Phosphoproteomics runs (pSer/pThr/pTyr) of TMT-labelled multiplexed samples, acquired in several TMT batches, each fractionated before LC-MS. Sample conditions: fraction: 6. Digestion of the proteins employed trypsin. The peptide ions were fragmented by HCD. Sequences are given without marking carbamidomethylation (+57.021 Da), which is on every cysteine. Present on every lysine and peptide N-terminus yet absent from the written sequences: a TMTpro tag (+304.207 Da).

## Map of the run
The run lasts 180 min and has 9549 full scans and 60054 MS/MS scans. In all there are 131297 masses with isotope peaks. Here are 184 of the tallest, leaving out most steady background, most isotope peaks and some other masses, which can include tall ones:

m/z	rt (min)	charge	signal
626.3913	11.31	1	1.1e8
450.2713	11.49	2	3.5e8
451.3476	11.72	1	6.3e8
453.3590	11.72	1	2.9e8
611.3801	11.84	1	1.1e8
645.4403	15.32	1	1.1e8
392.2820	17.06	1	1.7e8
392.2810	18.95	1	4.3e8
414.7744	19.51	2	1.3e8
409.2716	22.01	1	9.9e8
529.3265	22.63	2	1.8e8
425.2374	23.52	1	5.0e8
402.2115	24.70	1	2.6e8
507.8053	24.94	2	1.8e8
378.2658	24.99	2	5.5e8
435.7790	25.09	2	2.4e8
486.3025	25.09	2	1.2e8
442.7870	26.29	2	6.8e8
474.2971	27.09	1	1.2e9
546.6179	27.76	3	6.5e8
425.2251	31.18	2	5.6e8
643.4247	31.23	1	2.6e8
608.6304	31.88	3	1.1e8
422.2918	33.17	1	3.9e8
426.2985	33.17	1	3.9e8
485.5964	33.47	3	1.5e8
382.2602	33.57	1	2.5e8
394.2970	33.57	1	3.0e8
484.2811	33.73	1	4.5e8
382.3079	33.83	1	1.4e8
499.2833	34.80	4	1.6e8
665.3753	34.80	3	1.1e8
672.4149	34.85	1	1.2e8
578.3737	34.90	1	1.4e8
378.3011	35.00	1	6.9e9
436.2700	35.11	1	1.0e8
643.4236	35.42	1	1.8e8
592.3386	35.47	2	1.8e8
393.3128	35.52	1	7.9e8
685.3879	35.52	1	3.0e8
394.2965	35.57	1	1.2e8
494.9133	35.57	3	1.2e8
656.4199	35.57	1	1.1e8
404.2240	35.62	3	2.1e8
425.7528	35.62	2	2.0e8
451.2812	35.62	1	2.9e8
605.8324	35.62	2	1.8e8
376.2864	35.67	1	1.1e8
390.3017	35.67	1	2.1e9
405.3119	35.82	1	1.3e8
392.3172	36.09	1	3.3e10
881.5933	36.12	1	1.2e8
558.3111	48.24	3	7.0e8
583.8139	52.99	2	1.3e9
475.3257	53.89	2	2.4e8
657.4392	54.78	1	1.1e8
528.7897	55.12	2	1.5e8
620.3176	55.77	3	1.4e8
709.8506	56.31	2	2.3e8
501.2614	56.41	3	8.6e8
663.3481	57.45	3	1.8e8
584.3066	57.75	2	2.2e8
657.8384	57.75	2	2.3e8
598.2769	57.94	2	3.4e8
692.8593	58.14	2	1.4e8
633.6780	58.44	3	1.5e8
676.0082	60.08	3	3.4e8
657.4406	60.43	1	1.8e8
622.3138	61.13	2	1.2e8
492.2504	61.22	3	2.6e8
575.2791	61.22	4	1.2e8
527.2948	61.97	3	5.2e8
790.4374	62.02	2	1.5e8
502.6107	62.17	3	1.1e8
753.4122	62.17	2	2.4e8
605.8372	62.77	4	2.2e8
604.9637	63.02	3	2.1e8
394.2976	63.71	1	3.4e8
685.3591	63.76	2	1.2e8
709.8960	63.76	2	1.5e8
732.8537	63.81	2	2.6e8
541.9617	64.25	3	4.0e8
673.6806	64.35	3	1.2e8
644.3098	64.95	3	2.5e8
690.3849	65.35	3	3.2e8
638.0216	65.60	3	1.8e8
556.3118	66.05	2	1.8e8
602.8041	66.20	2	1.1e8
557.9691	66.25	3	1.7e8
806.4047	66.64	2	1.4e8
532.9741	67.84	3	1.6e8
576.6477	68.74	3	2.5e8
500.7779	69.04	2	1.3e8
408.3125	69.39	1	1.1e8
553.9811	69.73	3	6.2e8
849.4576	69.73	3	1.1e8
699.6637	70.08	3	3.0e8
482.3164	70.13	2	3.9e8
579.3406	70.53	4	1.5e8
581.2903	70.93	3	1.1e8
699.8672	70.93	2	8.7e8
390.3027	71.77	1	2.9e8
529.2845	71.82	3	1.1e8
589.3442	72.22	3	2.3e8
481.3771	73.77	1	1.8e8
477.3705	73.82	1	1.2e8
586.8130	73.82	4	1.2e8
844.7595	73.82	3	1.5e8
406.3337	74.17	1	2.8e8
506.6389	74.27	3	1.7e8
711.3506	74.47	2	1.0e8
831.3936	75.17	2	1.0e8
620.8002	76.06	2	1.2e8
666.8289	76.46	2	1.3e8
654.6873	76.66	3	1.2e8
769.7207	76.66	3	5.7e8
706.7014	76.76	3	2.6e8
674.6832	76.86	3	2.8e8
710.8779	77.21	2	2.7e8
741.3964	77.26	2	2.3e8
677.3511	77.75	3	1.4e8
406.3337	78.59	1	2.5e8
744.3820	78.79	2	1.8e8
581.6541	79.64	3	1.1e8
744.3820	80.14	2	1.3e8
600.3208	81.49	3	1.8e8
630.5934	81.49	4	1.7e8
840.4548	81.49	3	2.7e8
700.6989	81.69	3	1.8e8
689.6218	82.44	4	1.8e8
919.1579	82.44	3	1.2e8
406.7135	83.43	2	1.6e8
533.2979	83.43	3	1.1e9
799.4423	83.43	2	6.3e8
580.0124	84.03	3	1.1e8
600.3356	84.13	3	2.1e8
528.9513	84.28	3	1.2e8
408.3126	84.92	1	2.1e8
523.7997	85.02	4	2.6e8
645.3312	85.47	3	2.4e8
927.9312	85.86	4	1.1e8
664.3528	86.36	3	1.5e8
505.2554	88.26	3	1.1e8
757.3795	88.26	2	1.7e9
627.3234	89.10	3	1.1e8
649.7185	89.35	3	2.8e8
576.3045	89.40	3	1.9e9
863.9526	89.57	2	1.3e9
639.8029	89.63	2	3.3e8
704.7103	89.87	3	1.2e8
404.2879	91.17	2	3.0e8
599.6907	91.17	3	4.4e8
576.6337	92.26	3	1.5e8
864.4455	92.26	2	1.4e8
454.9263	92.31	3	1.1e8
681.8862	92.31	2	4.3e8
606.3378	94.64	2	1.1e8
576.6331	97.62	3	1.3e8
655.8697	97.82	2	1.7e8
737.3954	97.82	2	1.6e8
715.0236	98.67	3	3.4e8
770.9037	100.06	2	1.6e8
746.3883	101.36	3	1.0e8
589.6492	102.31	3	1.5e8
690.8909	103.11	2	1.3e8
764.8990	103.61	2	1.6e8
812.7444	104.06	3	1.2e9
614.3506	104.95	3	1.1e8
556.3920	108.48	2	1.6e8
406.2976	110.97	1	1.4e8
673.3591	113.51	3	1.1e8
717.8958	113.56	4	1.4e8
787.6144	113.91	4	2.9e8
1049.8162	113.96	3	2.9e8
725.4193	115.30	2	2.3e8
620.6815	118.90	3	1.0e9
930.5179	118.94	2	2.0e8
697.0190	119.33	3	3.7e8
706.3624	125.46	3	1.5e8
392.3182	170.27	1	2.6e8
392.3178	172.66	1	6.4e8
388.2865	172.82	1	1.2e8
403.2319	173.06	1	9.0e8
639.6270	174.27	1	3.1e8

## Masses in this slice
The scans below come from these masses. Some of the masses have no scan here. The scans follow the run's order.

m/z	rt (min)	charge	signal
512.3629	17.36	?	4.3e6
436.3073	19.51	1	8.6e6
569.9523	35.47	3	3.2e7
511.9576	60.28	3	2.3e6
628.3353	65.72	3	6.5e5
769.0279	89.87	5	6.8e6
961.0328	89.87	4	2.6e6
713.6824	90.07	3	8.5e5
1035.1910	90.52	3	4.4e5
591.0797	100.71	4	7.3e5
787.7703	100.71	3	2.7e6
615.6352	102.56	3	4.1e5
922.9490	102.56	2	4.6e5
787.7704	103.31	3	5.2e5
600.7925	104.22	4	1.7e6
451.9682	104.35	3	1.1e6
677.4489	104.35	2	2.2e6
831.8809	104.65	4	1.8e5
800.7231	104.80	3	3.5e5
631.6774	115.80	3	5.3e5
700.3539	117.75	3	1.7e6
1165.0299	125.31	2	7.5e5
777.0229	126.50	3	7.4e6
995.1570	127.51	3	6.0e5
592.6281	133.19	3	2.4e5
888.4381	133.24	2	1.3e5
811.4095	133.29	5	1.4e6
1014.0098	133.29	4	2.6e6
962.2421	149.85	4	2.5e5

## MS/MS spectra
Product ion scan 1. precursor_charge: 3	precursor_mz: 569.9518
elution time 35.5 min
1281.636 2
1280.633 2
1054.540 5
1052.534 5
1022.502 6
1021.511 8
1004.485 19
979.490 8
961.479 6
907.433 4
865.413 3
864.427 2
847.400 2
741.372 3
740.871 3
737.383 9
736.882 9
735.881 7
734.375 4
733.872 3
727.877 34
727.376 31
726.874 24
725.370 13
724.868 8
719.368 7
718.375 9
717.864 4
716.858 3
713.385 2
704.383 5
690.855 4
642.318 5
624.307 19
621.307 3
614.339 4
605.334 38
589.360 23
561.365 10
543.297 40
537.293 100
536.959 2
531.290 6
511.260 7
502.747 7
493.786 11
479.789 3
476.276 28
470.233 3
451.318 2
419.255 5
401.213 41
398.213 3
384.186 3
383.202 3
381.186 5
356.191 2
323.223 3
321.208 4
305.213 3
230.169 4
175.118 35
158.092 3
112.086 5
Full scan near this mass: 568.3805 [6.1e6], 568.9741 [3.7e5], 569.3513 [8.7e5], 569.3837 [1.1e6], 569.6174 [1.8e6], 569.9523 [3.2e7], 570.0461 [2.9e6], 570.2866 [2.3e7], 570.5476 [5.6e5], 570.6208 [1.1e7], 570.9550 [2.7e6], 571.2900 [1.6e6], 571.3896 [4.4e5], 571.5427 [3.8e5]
Match: NGLPGSRPGS[+79.9663]PER, 98%
Fragment annotation:
mz,ion
175.118,y1
401.213,y3
419.255,b1
476.276,b2
589.360,b3
493.786,b7(2+)
158.092,y1-17
383.202,y3-18
384.186,y3-17
470.233,y4-98
624.307,y6-98
1021.511,y10-98
511.260,y10-98(2+)
605.334,b10-98(2+)
718.375,b12-98(2+)
561.365,a3
537.293,prec-98(3+)
398.213,PGSR internal
112.086,imm. R-17
305.213,tag ion

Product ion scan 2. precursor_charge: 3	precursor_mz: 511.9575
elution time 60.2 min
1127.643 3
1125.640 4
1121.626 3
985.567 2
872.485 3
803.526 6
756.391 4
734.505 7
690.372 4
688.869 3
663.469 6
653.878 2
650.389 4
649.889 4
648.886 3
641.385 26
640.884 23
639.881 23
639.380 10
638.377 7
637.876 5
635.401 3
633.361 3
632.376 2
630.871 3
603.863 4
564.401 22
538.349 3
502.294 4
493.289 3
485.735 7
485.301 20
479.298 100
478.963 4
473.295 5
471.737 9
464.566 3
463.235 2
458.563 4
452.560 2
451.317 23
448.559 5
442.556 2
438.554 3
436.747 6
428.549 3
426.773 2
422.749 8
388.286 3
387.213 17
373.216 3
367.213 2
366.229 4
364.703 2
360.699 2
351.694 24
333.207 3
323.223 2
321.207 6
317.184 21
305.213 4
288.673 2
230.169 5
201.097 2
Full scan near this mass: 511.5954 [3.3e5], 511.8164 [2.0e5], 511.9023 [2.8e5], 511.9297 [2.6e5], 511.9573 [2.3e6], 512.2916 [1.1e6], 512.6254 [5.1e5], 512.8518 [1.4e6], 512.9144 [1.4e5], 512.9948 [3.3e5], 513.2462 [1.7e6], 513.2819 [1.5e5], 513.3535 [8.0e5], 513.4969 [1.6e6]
Match: RGDS[+79.9663]AVLK, 99%
Fragment annotation:
mz,ion
451.317,y1
564.401,y2
663.469,y3
734.505,y4
633.361,b3
317.184,b3(2+)
485.735,b6(2+)
803.526,y5-98
351.694,b4-98(2+)
387.213,b5-98(2+)
872.485,b6-98
436.747,b6-98(2+)
985.567,b7-98
493.289,b7-98(2+)
479.298,prec-98(3+)
305.213,tag ion

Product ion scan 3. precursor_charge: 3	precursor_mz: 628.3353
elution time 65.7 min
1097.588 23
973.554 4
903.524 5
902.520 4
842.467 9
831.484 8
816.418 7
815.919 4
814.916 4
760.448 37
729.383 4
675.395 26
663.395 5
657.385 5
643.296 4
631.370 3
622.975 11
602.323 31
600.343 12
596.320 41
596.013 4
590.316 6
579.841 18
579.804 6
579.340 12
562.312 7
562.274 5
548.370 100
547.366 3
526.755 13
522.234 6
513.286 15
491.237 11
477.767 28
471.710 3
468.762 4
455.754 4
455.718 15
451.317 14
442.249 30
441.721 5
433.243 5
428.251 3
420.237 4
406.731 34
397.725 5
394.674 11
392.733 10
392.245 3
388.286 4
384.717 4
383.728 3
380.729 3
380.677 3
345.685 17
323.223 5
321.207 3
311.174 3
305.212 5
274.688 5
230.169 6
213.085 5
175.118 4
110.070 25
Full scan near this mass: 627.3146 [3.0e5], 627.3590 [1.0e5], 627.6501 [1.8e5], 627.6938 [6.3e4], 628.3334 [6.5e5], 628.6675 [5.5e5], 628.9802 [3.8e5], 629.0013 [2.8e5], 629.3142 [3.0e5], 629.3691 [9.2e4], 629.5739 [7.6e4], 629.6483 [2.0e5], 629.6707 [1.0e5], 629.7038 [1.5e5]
Match: STS[+79.9663]LHAAAPDPK, 65%; alternatively ST[+79.9663]SLHAAAPDPK, 25%; alternatively S[+79.9663]TSLHAAAPDPK, 5%
Same sequence; the site is what is uncertain.
Fragment annotation for the leading candidate:
mz,ion
451.317,y1
548.370,y2
274.688,y2(2+)
663.395,y3
760.448,y4
380.729,y4(2+)
831.484,y5
902.520,y6
973.554,y7
392.245,b1
455.718,b5(2+)
491.237,b6(2+)
526.755,b7(2+)
562.274,b8(2+)
562.312,b3-98
675.395,b4-98
406.731,b5-98(2+)
442.249,b6-98(2+)
477.767,b7-98(2+)
513.286,b8-98(2+)
213.085,PD internal
110.070,imm. H
305.212,tag ion

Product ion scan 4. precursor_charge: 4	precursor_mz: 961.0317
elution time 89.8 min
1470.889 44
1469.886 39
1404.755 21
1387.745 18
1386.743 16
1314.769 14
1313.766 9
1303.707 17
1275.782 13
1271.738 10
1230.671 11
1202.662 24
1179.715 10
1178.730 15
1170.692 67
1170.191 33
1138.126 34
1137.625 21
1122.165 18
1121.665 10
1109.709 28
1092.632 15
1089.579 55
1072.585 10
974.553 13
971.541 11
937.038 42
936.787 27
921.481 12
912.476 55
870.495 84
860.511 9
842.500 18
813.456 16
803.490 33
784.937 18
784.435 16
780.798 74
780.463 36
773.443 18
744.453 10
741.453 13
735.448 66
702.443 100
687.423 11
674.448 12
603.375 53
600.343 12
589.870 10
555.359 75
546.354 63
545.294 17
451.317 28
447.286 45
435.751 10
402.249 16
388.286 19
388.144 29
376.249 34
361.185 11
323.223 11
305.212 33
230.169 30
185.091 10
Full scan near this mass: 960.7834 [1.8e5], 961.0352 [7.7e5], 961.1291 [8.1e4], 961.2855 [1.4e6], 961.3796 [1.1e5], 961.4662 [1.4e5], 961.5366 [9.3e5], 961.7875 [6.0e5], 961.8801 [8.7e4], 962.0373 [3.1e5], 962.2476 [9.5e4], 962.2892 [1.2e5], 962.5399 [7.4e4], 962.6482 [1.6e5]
Match: AAVGVTGNDITTPPNKEPPPS[+79.9663]PEKK, 99%
Fragment annotation:
mz,ion
451.317,y1
1109.709,y4
555.359,y4(2+)
784.435,y8(2+)
376.249,b1
447.286,b2
546.354,b3
603.375,b4
702.443,b5
803.490,b6
860.511,b7
974.553,b8
1089.579,b9
1202.662,b10
1303.707,b11
1404.755,b12
1137.625,b17(2+)
1178.730,y5-98
589.870,y5-98(2+)
1275.782,y6-98
1469.886,y8-98
735.448,y8-98(2+)
1121.665,y12-98(2+)
1170.191,y13-98(2+)
842.500,b7-18
1386.743,b12-18
674.448,a5
388.144,TGND internal
741.453,PPNK internal
773.443,PNKE internal
870.495,PPNKE internal
305.212,tag ion
784.937,y8(2+) iso1
1122.165,y12-98(2+) iso1
1138.126,b17(2+) iso1
1170.692,y13-98(2+) iso1
1387.745,b12-18 iso1
1470.889,y8-98 iso1

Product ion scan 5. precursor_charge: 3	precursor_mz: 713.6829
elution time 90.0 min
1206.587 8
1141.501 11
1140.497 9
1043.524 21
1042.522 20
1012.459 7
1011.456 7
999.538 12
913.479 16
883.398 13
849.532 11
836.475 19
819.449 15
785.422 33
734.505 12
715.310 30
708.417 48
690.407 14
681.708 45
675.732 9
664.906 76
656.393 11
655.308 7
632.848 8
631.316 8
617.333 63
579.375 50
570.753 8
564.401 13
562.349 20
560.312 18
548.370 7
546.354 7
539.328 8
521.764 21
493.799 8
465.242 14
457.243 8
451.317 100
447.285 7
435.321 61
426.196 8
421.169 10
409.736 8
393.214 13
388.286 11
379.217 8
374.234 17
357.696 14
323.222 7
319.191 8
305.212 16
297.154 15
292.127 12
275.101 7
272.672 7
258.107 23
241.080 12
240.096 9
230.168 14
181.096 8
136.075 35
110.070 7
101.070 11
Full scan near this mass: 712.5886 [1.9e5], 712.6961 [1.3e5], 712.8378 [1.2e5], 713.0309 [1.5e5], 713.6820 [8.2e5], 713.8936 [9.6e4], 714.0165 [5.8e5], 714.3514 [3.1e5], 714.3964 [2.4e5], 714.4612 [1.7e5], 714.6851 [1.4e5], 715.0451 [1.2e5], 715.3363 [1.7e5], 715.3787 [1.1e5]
Match: S[+79.9663]WGPAQEYQEQK, 99%
Fragment annotation:
mz,ion
451.317,y1
579.375,y2
708.417,y3
836.475,y4
999.538,y5
715.310,b3
883.398,b5
1011.456,b6
1140.497,b7
562.349,y2-17
690.407,y3-18
819.449,y4-17
409.736,y4-18(2+)
560.312,b2-98
617.333,b3-98
785.422,b5-98
913.479,b6-98
1042.522,b7-98
240.096,QE-18 internal
258.107,QE internal
292.127,YQ internal
297.154,PAQ internal
421.169,QEY internal
426.196,PAQE internal
101.070,imm. Q
136.075,imm. Y
305.212,tag ion
1012.459,b6 iso1
1043.524,b7-98 iso1
1141.501,b7 iso1

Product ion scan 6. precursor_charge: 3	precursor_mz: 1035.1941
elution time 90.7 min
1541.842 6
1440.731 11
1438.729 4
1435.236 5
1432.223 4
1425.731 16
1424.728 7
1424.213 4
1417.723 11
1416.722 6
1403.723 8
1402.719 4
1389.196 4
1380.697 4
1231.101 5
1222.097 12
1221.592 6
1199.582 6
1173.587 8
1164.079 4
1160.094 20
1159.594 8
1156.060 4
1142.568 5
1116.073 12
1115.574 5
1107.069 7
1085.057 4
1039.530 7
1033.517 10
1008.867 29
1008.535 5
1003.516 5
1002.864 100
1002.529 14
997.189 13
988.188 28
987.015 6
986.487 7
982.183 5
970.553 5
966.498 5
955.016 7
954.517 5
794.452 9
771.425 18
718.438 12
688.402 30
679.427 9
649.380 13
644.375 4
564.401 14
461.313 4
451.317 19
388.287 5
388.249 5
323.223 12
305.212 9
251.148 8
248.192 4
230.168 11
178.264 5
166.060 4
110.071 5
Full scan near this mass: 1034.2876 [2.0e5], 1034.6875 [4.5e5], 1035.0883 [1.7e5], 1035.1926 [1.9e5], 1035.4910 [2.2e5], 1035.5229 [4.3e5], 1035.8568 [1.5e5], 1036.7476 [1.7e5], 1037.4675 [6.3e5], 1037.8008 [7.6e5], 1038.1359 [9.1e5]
Match: RGTS[+79.9663]PRPPEGGLGYSQLGDDDLK, 75%; alternatively RGTSPRPPEGGLGYS[+79.9663]QLGDDDLK, 10%; alternatively other, 15%
Same sequence; the site is what is uncertain.
Fragment annotation for the leading candidate:
mz,ion
451.317,y1
564.401,y2
679.427,y3
794.452,y4
966.498,y6
1159.594,y19(2+)
461.313,b1
1039.530,b6
688.402,b4-98
1164.079,b20-98(2+)
1221.592,b21-98(2+)
1002.529,prec-98(3+)
305.212,tag ion
1160.094,y19(2+) iso1
1222.097,b21-98(2+) iso1

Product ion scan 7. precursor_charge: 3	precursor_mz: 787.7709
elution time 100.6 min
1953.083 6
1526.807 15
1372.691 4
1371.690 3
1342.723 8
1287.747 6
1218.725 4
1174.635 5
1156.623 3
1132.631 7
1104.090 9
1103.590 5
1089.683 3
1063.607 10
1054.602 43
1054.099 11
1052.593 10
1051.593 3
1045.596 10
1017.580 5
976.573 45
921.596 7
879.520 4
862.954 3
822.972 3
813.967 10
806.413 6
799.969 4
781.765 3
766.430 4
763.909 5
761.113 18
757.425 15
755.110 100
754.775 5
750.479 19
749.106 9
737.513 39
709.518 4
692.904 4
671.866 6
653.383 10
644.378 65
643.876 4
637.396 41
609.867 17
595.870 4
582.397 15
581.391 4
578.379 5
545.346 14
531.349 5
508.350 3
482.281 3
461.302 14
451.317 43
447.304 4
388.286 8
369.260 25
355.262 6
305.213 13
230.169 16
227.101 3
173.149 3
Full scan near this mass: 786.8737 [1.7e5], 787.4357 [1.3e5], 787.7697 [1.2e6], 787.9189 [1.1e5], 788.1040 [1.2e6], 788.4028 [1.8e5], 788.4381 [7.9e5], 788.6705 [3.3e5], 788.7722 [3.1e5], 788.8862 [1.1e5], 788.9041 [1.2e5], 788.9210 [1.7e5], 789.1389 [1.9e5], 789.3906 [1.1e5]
Match: KPSPAES[+79.9663]PELWK, 99%
Fragment annotation:
mz,ion
451.317,y1
637.396,y2
750.479,y3
879.520,y4
976.573,y5
737.513,b1
369.260,b1(2+)
921.596,b3
461.302,b3(2+)
1089.683,b5
545.346,b5(2+)
1218.725,b6
609.867,b6(2+)
806.413,b9(2+)
862.954,b10(2+)
1045.596,y6-98
1174.635,y7-98
1342.723,y9-98
671.866,y9-98(2+)
1526.807,y11-98
763.909,y11-98(2+)
1287.747,b7-98
644.378,b7-98(2+)
692.904,b8-98(2+)
757.425,b9-98(2+)
813.967,b10-98(2+)
709.518,a1
755.110,prec-98(3+)
781.765,prec-18(3+)
227.101,PE internal
305.213,tag ion

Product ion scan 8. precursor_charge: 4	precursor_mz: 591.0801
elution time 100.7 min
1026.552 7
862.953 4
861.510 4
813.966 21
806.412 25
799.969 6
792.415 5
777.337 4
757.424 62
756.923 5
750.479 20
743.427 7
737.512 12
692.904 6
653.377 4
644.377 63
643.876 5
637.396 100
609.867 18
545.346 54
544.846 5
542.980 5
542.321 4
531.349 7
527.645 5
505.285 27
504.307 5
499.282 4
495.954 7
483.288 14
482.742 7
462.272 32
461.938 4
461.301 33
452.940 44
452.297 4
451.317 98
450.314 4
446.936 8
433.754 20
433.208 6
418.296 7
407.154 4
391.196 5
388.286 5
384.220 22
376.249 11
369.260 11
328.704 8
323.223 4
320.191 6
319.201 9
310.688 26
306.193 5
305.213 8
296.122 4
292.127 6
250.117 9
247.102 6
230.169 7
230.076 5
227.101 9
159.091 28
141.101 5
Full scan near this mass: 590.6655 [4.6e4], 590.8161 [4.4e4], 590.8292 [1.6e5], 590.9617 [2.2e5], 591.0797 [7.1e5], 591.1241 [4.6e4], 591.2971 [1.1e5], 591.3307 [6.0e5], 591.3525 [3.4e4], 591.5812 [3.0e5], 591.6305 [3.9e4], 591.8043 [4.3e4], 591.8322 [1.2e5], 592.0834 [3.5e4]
Same neutral mass as scan 7, in a different charge state and at about the same time. The peaks in common include scan 7's b3(2+), b5(2+), b6(2+), b9(2+), b10(2+), y1, y2 and y3.
Match: KPSPAES[+79.9663]PELWK, 99%
Fragment annotation:
mz,ion
451.317,y1
637.396,y2
319.201,y2(2+)
750.479,y3
737.512,b1
369.260,b1(2+)
461.301,b3(2+)
545.346,b5(2+)
609.867,b6(2+)
806.412,b9(2+)
862.953,b10(2+)
310.688,y2-17(2+)
861.510,y4-18
452.297,b3-18(2+)
644.377,b7-98(2+)
692.904,b8-98(2+)
757.424,b9-98(2+)
813.966,b10-98(2+)
227.101,PE internal
159.091,imm. W
305.213,tag ion

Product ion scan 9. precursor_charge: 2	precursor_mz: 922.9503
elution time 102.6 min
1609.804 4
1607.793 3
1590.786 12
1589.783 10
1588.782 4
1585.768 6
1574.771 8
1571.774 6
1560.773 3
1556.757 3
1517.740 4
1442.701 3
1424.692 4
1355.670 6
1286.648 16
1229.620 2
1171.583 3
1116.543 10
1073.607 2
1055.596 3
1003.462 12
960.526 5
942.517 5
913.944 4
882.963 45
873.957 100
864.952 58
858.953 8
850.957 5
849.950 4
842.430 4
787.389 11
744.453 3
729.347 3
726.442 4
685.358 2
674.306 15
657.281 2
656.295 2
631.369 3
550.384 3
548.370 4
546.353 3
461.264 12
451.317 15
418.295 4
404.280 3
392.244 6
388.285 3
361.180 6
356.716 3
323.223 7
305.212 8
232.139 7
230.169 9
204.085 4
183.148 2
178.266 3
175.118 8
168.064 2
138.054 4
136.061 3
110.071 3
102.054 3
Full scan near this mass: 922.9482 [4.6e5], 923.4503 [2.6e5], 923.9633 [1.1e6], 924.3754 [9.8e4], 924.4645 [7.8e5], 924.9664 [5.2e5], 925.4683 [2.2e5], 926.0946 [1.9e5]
Match: SS[+79.9663]GLISELPSEEGR, 95%
Fragment annotation:
mz,ion
175.118,y1
232.139,y2
361.180,y3
674.306,y6
787.389,y7
1003.462,y9
1116.543,y10
1229.620,y11
1286.648,y12
392.244,b1
729.347,b4
842.430,b5
1171.583,b8
1355.670,b10
656.295,y6-18
657.281,y6-17
461.264,b2-98
631.369,b4-98
744.453,b5-98
960.526,b7-98
1073.607,b8-98
873.957,prec-98(2+)
913.944,prec-18(2+)
102.054,imm. E
305.212,tag ion

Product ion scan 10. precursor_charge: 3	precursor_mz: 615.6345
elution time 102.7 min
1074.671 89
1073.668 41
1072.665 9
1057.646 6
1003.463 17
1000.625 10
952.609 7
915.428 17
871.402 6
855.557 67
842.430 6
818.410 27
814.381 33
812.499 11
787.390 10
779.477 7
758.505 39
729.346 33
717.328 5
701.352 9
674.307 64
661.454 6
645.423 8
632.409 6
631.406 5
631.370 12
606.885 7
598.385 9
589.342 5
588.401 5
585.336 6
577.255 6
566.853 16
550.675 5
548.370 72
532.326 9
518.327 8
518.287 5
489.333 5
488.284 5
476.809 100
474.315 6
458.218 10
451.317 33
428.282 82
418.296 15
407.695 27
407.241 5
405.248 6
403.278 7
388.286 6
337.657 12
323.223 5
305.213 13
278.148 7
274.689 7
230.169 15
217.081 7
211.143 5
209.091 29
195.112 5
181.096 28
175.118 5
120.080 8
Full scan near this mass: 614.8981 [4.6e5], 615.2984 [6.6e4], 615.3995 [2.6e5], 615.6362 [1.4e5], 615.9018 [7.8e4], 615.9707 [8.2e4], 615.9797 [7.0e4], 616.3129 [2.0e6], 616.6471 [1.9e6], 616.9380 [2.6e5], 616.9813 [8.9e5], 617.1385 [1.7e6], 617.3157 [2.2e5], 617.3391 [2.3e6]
Same neutral mass as scan 9, in a different charge state and at about the same time. The peaks in common include scan 9's b4, b5, y1, y6, y7 and y9.
Match: SS[+79.9663]GLISELPSEEGR, 75%; alternatively S[+79.9663]SGLISELPSEEGR, 25%
Same sequence; the site is what is uncertain.
Fragment annotation for the leading candidate:
mz,ion
175.118,y1
181.096,y3(2+)
577.255,y5
674.307,y6
337.657,y6(2+)
787.390,y7
1003.463,y9
729.346,b4
842.430,b5
518.287,b3-98
631.370,b4-98
701.352,a4
305.213,tag ion

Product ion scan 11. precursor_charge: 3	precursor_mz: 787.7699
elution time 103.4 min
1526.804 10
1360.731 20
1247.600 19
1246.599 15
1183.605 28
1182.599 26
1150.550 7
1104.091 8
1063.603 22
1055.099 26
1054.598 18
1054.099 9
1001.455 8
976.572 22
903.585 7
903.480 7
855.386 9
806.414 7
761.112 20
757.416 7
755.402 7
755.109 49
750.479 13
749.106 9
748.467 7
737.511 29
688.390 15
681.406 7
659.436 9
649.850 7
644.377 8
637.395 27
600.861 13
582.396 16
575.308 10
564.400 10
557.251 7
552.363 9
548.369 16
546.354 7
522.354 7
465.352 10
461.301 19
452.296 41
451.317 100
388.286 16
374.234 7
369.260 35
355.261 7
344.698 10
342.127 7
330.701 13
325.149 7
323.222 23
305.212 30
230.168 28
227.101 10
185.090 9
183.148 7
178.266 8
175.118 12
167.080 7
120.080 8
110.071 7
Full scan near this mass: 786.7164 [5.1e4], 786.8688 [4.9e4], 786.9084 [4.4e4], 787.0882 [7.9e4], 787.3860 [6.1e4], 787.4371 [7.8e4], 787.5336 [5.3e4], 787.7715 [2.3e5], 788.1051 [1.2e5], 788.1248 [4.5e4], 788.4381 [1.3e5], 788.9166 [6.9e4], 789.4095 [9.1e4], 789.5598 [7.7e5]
The same precursor as scan 7, but 3 min later. A modification may sit on another residue here, which would move the fragments between the two sites. Recurring here: that scan's b1, b1(2+), b9(2+), y1, y2, y3 and y5.
Match: KPS[+79.9663]PAESPELWK, 99%
Fragment annotation:
mz,ion
451.317,y1
637.395,y2
750.479,y3
976.572,y5
1063.603,y6
1360.731,y9
737.511,b1
369.260,b1(2+)
649.850,b6(2+)
806.414,b9(2+)
1526.804,y11-98
903.585,b3-98
452.296,b3-98(2+)
600.861,b6-98(2+)
644.377,b7-98(2+)
755.109,prec-98(3+)
167.080,SP-18 internal
185.090,SP internal
227.101,PE internal
305.212,tag ion

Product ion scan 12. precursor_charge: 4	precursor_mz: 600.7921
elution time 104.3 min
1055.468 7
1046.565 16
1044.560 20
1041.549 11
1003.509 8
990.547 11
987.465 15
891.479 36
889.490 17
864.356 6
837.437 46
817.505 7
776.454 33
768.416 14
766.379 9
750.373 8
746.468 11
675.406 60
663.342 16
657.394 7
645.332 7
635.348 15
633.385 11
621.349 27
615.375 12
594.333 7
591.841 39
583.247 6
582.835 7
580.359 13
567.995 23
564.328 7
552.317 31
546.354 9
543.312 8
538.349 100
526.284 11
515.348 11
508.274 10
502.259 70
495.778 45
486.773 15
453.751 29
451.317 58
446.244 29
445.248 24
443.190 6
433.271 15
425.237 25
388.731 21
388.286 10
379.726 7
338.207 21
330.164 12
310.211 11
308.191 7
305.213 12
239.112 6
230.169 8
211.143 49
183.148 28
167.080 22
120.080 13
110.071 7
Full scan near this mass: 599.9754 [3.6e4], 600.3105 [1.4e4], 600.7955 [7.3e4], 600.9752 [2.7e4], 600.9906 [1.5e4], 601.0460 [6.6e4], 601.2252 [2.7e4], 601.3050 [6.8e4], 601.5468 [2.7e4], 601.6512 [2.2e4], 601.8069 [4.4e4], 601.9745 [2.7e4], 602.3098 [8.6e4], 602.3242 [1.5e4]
Match: QISLASETLDSSGDVS[+79.9663]PGPR, 65%; alternatively other, 35%
Fragment annotation:
mz,ion
864.356,y8
433.271,b1
546.354,b2
633.385,b3
746.468,b4
817.505,b5
594.333,y6-98
766.379,y8-98
1055.468,y11-98
615.375,b3-18
305.213,tag ion

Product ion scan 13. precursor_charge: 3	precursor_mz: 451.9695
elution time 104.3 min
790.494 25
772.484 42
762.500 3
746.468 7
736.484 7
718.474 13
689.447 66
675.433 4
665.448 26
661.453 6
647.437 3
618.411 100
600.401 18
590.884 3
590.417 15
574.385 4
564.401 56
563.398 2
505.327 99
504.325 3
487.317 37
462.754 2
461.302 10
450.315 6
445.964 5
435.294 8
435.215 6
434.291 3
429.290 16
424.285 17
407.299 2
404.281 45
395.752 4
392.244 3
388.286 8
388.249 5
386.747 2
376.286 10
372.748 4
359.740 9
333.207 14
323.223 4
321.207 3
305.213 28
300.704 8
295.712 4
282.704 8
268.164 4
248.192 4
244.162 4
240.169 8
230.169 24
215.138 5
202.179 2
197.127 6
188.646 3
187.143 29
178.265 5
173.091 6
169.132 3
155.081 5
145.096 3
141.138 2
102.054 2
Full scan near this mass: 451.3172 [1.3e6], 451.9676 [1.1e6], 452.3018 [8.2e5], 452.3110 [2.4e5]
Match: VTLATLK, 95%
Fragment annotation:
mz,ion
564.401,y2
282.704,y2(2+)
665.448,y3
736.484,y4
404.281,b1
505.327,b2
618.411,b3
689.447,b4
790.494,b5
434.291,y1-17
647.437,y3-18
718.474,y4-18
359.740,y4-18(2+)
487.317,b2-18
600.401,b3-18
772.484,b5-18
376.286,a1
590.417,a3
661.453,a4
762.500,a5
445.964,prec-18(3+)
145.096,AT-28 internal
155.081,AT-18 internal
173.091,AT internal
187.143,TL-28 internal
197.127,TL-18 internal
215.138,TL internal
305.213,tag ion

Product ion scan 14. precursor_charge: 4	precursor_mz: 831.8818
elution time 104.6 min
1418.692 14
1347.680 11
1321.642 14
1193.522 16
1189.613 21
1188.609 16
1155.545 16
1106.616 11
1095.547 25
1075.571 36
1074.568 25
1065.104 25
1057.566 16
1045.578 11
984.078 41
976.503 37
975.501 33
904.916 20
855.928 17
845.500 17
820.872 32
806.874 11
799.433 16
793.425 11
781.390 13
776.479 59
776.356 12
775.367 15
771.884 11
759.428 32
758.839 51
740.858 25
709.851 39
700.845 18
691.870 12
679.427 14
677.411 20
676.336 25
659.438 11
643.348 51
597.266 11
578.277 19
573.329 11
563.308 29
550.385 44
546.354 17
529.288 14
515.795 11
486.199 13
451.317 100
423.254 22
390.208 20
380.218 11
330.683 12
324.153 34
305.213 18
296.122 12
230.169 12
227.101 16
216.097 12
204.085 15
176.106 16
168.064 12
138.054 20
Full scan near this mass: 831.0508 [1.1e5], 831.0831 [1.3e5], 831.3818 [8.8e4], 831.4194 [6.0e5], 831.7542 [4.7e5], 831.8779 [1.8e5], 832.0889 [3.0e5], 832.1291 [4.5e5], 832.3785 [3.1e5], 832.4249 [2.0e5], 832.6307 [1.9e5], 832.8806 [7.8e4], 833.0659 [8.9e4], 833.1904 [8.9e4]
Match: ANT[+79.9663]LSHFPVECPAPPEPAQSS[+79.9663]PGVSQR, 35%; alternatively ANTLS[+79.9663]HFPVECPAPPEPAQSS[+79.9663]PGVSQR, 25%; alternatively ANT[+79.9663]LSHFPVECPAPPEPAQS[+79.9663]SPGVSQR, 15%; alternatively ANTLS[+79.9663]HFPVECPAPPEPAQS[+79.9663]SPGVSQR, 10%
Same sequence; the site is what is uncertain.
Fragment annotation for the leading candidate:
mz,ion
390.208,y3
643.348,y6
1193.522,y11
597.266,y11(2+)
758.839,y14(2+)
1155.545,b7
578.277,b7(2+)
676.336,b9(2+)
740.858,b10(2+)
820.872,b11(2+)
904.916,b13(2+)
1095.547,y11-98
1321.642,y13-98
1418.692,y14-98
709.851,y14-98(2+)
573.329,b3-98
1057.566,b7-98
529.288,b7-98(2+)
691.870,b10-98(2+)
771.884,b11-98(2+)
855.928,b13-98(2+)
324.153,PPE internal
486.199,PVEC internal
305.213,tag ion

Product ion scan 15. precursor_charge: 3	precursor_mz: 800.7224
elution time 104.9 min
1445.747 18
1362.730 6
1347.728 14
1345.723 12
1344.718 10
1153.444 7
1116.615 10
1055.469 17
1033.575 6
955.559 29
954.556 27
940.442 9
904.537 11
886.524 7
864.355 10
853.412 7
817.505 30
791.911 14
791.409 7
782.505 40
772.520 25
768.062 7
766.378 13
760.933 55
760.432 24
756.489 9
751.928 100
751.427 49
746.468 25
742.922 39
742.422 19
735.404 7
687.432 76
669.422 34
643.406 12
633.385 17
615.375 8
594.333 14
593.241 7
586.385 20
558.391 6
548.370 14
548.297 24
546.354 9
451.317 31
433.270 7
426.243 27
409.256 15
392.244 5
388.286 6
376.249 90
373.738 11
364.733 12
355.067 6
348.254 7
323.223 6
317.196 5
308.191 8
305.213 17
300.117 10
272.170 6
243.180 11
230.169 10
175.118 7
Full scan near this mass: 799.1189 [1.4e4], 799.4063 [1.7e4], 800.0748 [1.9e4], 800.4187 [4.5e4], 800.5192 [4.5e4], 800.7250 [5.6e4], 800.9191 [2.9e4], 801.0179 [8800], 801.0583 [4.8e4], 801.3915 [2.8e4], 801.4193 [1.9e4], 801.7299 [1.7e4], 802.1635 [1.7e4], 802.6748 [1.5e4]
Match: QISLASETLDSSGDVS[+79.9663]PGPR, 99%
Fragment annotation:
mz,ion
175.118,y1
272.170,y2
426.243,y4
593.241,y5
864.355,y8
1153.444,y11
433.270,b1
546.354,b2
633.385,b3
746.468,b4
817.505,b5
904.537,b6
1033.575,b7
1362.730,b10
594.333,y6-98
766.378,y8-98
853.412,y9-98
940.442,y10-98
1055.469,y11-98
615.375,b3-18
886.524,b6-18
1116.615,b8-18
1344.718,b10-18
768.062,prec-98(3+)
305.213,tag ion
1345.723,b10-18 iso1

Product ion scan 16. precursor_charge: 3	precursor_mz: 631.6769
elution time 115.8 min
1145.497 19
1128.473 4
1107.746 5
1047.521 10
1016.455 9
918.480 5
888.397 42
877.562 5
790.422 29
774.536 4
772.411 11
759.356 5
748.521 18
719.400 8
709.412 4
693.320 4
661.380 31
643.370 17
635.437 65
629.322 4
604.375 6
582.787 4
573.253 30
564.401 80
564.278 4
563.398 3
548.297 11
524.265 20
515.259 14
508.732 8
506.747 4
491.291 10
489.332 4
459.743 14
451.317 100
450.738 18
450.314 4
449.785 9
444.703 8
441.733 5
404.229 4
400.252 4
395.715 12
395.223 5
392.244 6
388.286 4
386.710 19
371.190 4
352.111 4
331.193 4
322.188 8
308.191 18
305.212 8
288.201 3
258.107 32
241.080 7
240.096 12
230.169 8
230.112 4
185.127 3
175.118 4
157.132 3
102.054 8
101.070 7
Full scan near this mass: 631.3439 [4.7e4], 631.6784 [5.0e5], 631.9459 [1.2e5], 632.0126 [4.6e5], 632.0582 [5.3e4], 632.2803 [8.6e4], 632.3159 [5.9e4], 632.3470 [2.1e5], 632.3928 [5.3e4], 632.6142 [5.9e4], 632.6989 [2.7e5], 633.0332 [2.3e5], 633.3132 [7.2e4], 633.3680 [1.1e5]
Match: SS[+79.9663]SLEQELALK, 50%; alternatively SSS[+79.9663]LEQELALK, 45%; alternatively S[+79.9663]SSLEQELALK, 5%
Same sequence; the site is what is uncertain.
Fragment annotation for the leading candidate:
mz,ion
451.317,y1
564.401,y2
635.437,y3
748.521,y4
877.562,y5
392.244,b1
759.356,b4
888.397,b5
1016.455,b6
1145.497,b7
548.297,b3-98
661.380,b4-98
790.422,b5-98
918.480,b6-98
1047.521,b7-98
1128.473,b7-17
157.132,LA-28 internal
185.127,LA internal
230.112,EQ-28 internal
240.096,EQ-18 internal
258.107,EQ internal
371.190,LEQ internal
101.070,imm. Q
102.054,imm. E
305.212,tag ion

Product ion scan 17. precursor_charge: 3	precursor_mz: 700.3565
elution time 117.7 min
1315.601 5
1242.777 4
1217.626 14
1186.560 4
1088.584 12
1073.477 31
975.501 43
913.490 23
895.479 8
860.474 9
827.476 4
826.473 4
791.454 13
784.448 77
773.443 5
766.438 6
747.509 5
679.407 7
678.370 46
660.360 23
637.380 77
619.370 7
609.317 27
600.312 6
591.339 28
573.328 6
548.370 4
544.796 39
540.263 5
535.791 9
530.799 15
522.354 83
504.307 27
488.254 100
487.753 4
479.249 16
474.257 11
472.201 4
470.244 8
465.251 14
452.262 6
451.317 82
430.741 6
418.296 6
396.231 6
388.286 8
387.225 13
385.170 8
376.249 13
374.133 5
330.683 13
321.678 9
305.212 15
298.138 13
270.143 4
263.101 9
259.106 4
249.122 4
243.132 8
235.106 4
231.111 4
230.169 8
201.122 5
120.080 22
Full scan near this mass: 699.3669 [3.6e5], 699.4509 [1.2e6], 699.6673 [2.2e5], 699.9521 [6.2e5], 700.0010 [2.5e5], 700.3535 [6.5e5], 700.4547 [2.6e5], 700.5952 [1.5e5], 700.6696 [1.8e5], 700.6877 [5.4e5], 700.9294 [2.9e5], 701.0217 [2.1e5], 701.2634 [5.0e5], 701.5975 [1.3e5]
Match: AQSSLS[+79.9663]DLEFDAK, 98%
Fragment annotation:
mz,ion
451.317,y1
522.354,y2
637.380,y3
784.448,y4
913.490,y5
376.249,b1
504.307,b2
591.339,b3
678.370,b4
791.454,b5
1073.477,b7
1186.560,b8
1315.601,b9
619.370,y3-18
766.438,y4-18
895.479,y5-18
573.328,b3-18
660.360,b4-18
773.443,b5-18
860.474,b6-98
975.501,b7-98
1088.584,b8-98
1217.626,b9-98
201.122,SL internal
235.106,FD-28 internal
243.132,LE internal
263.101,FD internal
120.080,imm. F
305.212,tag ion

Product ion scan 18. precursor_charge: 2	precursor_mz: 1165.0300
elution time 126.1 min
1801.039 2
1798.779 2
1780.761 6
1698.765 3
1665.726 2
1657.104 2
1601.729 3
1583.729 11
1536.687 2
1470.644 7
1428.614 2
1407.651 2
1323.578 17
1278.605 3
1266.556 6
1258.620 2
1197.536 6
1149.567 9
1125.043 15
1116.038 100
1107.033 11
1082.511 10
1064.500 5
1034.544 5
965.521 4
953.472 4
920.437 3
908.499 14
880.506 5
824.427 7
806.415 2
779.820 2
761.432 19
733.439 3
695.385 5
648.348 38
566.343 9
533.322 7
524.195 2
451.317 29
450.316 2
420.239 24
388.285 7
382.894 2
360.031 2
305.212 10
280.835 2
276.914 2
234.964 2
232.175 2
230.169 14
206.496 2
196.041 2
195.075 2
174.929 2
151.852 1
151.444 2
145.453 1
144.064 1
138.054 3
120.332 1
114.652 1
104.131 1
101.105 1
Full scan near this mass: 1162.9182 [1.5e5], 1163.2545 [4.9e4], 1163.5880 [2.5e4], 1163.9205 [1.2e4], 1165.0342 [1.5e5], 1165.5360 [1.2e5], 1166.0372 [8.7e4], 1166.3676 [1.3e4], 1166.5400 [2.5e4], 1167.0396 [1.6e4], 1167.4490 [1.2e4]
Match: DIDLFGS[+79.9663]DEEEEDK, 99%
Fragment annotation:
mz,ion
451.317,y1
566.343,y2
695.385,y3
824.427,y4
953.472,y5
1082.511,y6
1197.536,y7
420.239,b1
533.322,b2
648.348,b3
761.432,b4
908.499,b5
965.521,b6
806.415,y4-18
1064.500,y6-18
1266.556,y8-98
1323.578,y9-98
1470.644,y10-98
1583.729,y11-98
1698.765,y12-98
1034.544,b7-98
1149.567,b8-98
1278.605,b9-98
1407.651,b10-98
1536.687,b11-98
1665.726,b12-98
1780.761,b13-98
733.439,a4
880.506,a5
1116.038,prec-98(2+)
305.212,tag ion

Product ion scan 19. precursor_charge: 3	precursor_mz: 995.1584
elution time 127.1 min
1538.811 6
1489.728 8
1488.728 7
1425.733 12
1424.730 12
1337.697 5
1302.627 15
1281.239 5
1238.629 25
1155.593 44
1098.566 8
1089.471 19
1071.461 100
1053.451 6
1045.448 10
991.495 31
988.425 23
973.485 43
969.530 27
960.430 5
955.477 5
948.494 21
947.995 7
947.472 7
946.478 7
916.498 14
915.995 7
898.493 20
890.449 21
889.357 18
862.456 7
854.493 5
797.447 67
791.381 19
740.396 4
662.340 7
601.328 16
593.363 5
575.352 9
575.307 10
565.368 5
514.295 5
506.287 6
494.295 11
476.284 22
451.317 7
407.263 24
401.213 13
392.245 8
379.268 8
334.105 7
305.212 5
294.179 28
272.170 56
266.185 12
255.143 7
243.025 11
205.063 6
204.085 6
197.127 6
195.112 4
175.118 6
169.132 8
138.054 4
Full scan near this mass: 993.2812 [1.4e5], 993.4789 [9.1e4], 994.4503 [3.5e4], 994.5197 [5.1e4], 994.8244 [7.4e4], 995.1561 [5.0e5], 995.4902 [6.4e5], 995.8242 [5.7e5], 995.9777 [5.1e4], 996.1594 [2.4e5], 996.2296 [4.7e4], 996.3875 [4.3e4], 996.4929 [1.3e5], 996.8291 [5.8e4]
Match: SNS[+79.9663]SEVTPPVLSVM[+15.9949]GEATPVSIEPR, 65%; alternatively SNSS[+79.9663]EVTPPVLSVM[+15.9949]GEATPVSIEPR, 30%
Same sequence; the site is what is uncertain.
Fragment annotation for the leading candidate:
mz,ion
175.118,y1
272.170,y2
401.213,y3
514.295,y4
601.328,y5
797.447,y7
898.493,y8
969.530,y9
1098.566,y10
1155.593,y11
1302.627,y12
1488.728,y14
947.995,y18(2+)
392.245,b1
506.287,b2
889.357,b5
988.425,b6
1089.471,b7
255.143,y2-17
1238.629,y12-64
1337.697,y13-64
1424.730,y14-64
915.995,y18-64(2+)
575.307,b3-98
662.340,b4-98
791.381,b5-98
890.449,b6-98
991.495,b7-98
1071.461,b7-18
960.430,a6
169.132,PV-28 internal
195.112,PP internal
197.127,PV internal
205.063,M[+15.9949]G internal
294.179,PPV internal
334.105,M[+15.9949]GE internal
407.263,PPVL internal
494.295,PPVLS internal
593.363,PPVLSV internal
305.212,tag ion
916.498,y18-64(2+) iso1
1425.733,y14-64 iso1
1489.728,y14 iso1

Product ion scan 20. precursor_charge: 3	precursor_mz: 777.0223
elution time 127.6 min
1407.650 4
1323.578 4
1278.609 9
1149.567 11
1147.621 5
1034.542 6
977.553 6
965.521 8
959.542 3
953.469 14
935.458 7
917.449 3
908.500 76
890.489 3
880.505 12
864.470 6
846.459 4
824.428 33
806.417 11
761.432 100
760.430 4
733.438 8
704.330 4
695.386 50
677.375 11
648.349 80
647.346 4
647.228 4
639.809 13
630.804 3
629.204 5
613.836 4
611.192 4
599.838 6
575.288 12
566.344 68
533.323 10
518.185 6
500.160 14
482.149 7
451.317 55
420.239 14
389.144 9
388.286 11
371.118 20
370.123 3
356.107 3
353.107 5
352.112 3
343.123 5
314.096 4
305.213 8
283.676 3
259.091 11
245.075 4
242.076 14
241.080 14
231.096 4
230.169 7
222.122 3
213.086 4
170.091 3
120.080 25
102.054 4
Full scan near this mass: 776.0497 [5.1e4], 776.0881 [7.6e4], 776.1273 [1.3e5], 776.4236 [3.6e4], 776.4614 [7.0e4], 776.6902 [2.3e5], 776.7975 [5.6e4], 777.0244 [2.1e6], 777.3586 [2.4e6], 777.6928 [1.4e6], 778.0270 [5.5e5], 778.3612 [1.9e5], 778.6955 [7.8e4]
Same neutral mass as scan 18, in a different charge state, but 2 min later. Recurring here: scan 18's b4, b5, b6, y1, y2, y3, y4 and y5.
Match: DIDLFGS[+79.9663]DEEEEDK, 99%
Fragment annotation:
mz,ion
451.317,y1
566.344,y2
283.676,y2(2+)
695.386,y3
824.428,y4
953.469,y5
420.239,b1
533.323,b2
648.349,b3
761.432,b4
908.500,b5
965.521,b6
677.375,y3-18
806.417,y4-18
935.458,y5-18
1323.578,y9-98
890.489,b5-18
1034.542,b7-98
1149.567,b8-98
1278.609,b9-98
1407.650,b10-98
733.438,a4
880.505,a5
231.096,EE-28 internal
241.080,EE-18 internal
245.075,DE internal
259.091,EE internal
102.054,imm. E
120.080,imm. F
305.213,tag ion

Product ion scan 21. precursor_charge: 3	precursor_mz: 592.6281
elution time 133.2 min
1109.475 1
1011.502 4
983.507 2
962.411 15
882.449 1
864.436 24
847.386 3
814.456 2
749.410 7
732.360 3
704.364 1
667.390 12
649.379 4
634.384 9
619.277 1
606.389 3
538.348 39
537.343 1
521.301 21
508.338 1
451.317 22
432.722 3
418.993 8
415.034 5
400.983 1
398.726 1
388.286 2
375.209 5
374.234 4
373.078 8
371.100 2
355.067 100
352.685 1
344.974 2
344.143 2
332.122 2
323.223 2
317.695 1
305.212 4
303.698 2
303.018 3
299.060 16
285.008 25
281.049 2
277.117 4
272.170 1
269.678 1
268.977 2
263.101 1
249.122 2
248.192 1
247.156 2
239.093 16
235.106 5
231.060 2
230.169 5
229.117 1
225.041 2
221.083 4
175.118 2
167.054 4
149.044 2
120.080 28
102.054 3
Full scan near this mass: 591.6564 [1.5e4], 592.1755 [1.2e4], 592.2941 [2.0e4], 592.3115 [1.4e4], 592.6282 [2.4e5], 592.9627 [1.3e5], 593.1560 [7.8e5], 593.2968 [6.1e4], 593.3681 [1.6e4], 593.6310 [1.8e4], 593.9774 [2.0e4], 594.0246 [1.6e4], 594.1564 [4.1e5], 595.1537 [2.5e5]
Match: S[+79.9663]FLDDFESK, 99%
Fragment annotation:
mz,ion
451.317,y1
538.348,y2
269.678,y2(2+)
667.390,y3
814.456,y4
619.277,b2
732.360,b3
847.386,b4
962.411,b5
1109.475,b6
649.379,y3-18
398.726,y4-18(2+)
521.301,b2-98
634.384,b3-98
749.410,b4-98
864.436,b5-98
1011.502,b6-98
704.364,a3
229.117,LD internal
231.060,DD internal
235.106,DF-28 internal
249.122,FE-28 internal
263.101,DF internal
277.117,FE internal
344.143,LDD internal
102.054,imm. E
120.080,imm. F
305.212,tag ion

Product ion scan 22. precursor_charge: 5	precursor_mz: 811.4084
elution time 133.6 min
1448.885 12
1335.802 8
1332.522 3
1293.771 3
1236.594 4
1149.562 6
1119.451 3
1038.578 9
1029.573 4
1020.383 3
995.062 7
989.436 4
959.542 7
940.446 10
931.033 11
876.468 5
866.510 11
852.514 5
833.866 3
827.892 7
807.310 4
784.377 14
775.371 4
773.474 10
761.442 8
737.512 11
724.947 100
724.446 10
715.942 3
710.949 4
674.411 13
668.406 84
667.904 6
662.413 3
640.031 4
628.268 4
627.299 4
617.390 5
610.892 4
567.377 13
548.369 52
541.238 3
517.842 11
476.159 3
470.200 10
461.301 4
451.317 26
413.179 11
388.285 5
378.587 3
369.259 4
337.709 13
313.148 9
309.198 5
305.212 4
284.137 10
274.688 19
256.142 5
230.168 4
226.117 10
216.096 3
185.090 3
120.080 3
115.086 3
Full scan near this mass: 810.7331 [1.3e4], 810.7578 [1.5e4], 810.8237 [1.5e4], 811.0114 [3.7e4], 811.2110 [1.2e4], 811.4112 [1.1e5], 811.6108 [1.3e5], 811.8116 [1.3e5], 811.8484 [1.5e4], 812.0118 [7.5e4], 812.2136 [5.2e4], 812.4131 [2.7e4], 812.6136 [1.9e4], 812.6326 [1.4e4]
Match: KPSLVSDLPWEGASPQSPSFSGSEDSGS[+79.9663]PK, 99%
Fragment annotation:
mz,ion
451.317,y1
548.369,y2
274.688,y2(2+)
989.436,y16(2+)
737.512,b1
369.259,b1(2+)
461.301,b3(2+)
517.842,b4(2+)
567.377,b5(2+)
610.892,b6(2+)
1335.802,b7
668.406,b7(2+)
1448.885,b8
724.947,b8(2+)
773.474,b9(2+)
866.510,b10(2+)
931.033,b11(2+)
959.542,b12(2+)
995.062,b13(2+)
1038.578,b14(2+)
617.390,y3-98
309.198,y3-98(2+)
674.411,y4-98
337.709,y4-98(2+)
761.442,y5-98
876.468,y6-98
1149.562,y9-98
1236.594,y10-98
784.377,y13-98(2+)
827.892,y14-98(2+)
940.446,y16-98(2+)
715.942,b8-18(2+)
1029.573,b14-18(2+)
185.090,PS internal
216.096,QS internal
226.117,PQ internal
256.142,PW-28 internal
284.137,PW internal
313.148,SPQ internal
413.179,PWE internal
470.200,PWEG internal
541.238,PWEGA internal
628.268,PWEGAS internal
120.080,imm. F
305.212,tag ion

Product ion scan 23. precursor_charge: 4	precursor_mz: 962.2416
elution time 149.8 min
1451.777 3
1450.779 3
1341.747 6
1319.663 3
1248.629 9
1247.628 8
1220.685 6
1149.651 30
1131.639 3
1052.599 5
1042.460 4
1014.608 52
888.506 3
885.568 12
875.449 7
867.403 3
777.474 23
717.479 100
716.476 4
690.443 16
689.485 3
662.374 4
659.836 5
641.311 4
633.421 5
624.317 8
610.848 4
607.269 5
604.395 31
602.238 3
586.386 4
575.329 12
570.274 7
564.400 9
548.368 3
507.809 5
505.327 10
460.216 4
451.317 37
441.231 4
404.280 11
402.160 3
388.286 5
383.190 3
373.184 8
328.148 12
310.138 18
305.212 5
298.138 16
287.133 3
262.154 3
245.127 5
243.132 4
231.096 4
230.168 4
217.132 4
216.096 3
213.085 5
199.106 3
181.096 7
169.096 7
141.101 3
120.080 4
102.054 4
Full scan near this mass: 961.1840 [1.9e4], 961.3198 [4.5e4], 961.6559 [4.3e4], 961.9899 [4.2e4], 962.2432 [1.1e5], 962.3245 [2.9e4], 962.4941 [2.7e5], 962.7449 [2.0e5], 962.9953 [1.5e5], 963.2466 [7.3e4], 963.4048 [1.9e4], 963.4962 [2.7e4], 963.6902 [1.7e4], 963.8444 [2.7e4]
Match: VTVLPAEPTEIEASQADIETEAPFQSGS[+79.9663]LK, 98%
Fragment annotation:
mz,ion
451.317,y1
564.400,y2
875.449,y5
1247.628,y8
624.317,y8(2+)
659.836,y9(2+)
404.280,b1
505.327,b2
604.395,b3
717.479,b4
885.568,b6
1014.608,b7
1341.747,b10
633.421,y3-98
690.443,y4-98
777.474,y5-98
1052.599,y7-98
1149.651,y8-98
575.329,y8-98(2+)
1220.685,y9-98
610.848,y9-98(2+)
1450.779,y11-98
586.386,b3-18
689.485,a4
141.101,PA-28 internal
169.096,PA internal
181.096,PT-18 internal
199.106,PT internal
213.085,TE-18 internal
216.096,SQ internal
217.132,PF-28 internal
231.096,TE internal
243.132,EI internal
245.127,PF internal
287.133,ASQ internal
298.138,PAE internal
310.138,EPT-18 internal
328.148,EPT internal
373.184,PFQ internal
402.160,SQAD internal
441.231,PTEI internal
460.216,PFQS internal
570.274,PTEIE internal
641.311,PTEIEA internal
102.054,imm. E
120.080,imm. F
305.212,tag ion
1248.629,y8 iso1
1451.777,y11-98 iso1

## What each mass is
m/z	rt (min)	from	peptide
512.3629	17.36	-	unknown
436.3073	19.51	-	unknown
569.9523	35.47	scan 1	NGLPGSRPGS[+79.9663]PER
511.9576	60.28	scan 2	RGDS[+79.9663]AVLK
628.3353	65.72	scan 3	STS[+79.9663]LHAAAPDPK (site uncertain)
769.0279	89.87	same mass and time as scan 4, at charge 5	AAVGVTGNDITTPPNKEPPPS[+79.9663]PEKK
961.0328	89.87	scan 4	AAVGVTGNDITTPPNKEPPPS[+79.9663]PEKK
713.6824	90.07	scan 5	S[+79.9663]WGPAQEYQEQK
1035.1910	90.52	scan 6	RGTS[+79.9663]PRPPEGGLGYSQLGDDDLK (site uncertain)
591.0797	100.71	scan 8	KPSPAES[+79.9663]PELWK
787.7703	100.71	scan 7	KPSPAES[+79.9663]PELWK
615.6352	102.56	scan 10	SS[+79.9663]GLISELPSEEGR (site uncertain)
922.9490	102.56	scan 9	SS[+79.9663]GLISELPSEEGR
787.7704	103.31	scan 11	KPS[+79.9663]PAESPELWK
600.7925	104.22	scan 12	QISLASETLDSSGDVS[+79.9663]PGPR (uncertain)
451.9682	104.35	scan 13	VTLATLK
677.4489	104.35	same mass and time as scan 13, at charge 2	VTLATLK
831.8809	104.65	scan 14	ANT[+79.9663]LSHFPVECPAPPEPAQSS[+79.9663]PGVSQR (site uncertain)
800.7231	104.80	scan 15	QISLASETLDSSGDVS[+79.9663]PGPR
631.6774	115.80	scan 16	SS[+79.9663]SLEQELALK (site uncertain)
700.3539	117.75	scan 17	AQSSLS[+79.9663]DLEFDAK
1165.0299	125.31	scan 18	DIDLFGS[+79.9663]DEEEEDK
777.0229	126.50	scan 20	DIDLFGS[+79.9663]DEEEEDK
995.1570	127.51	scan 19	SNS[+79.9663]SEVTPPVLSVM[+15.9949]GEATPVSIEPR (site uncertain)
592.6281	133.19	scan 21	S[+79.9663]FLDDFESK
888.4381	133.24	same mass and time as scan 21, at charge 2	S[+79.9663]FLDDFESK
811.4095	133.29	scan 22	KPSLVSDLPWEGASPQSPSFSGSEDSGS[+79.9663]PK
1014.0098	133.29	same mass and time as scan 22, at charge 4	KPSLVSDLPWEGASPQSPSFSGSEDSGS[+79.9663]PK
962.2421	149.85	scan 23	VTVLPAEPTEIEASQADIETEAPFQSGS[+79.9663]LK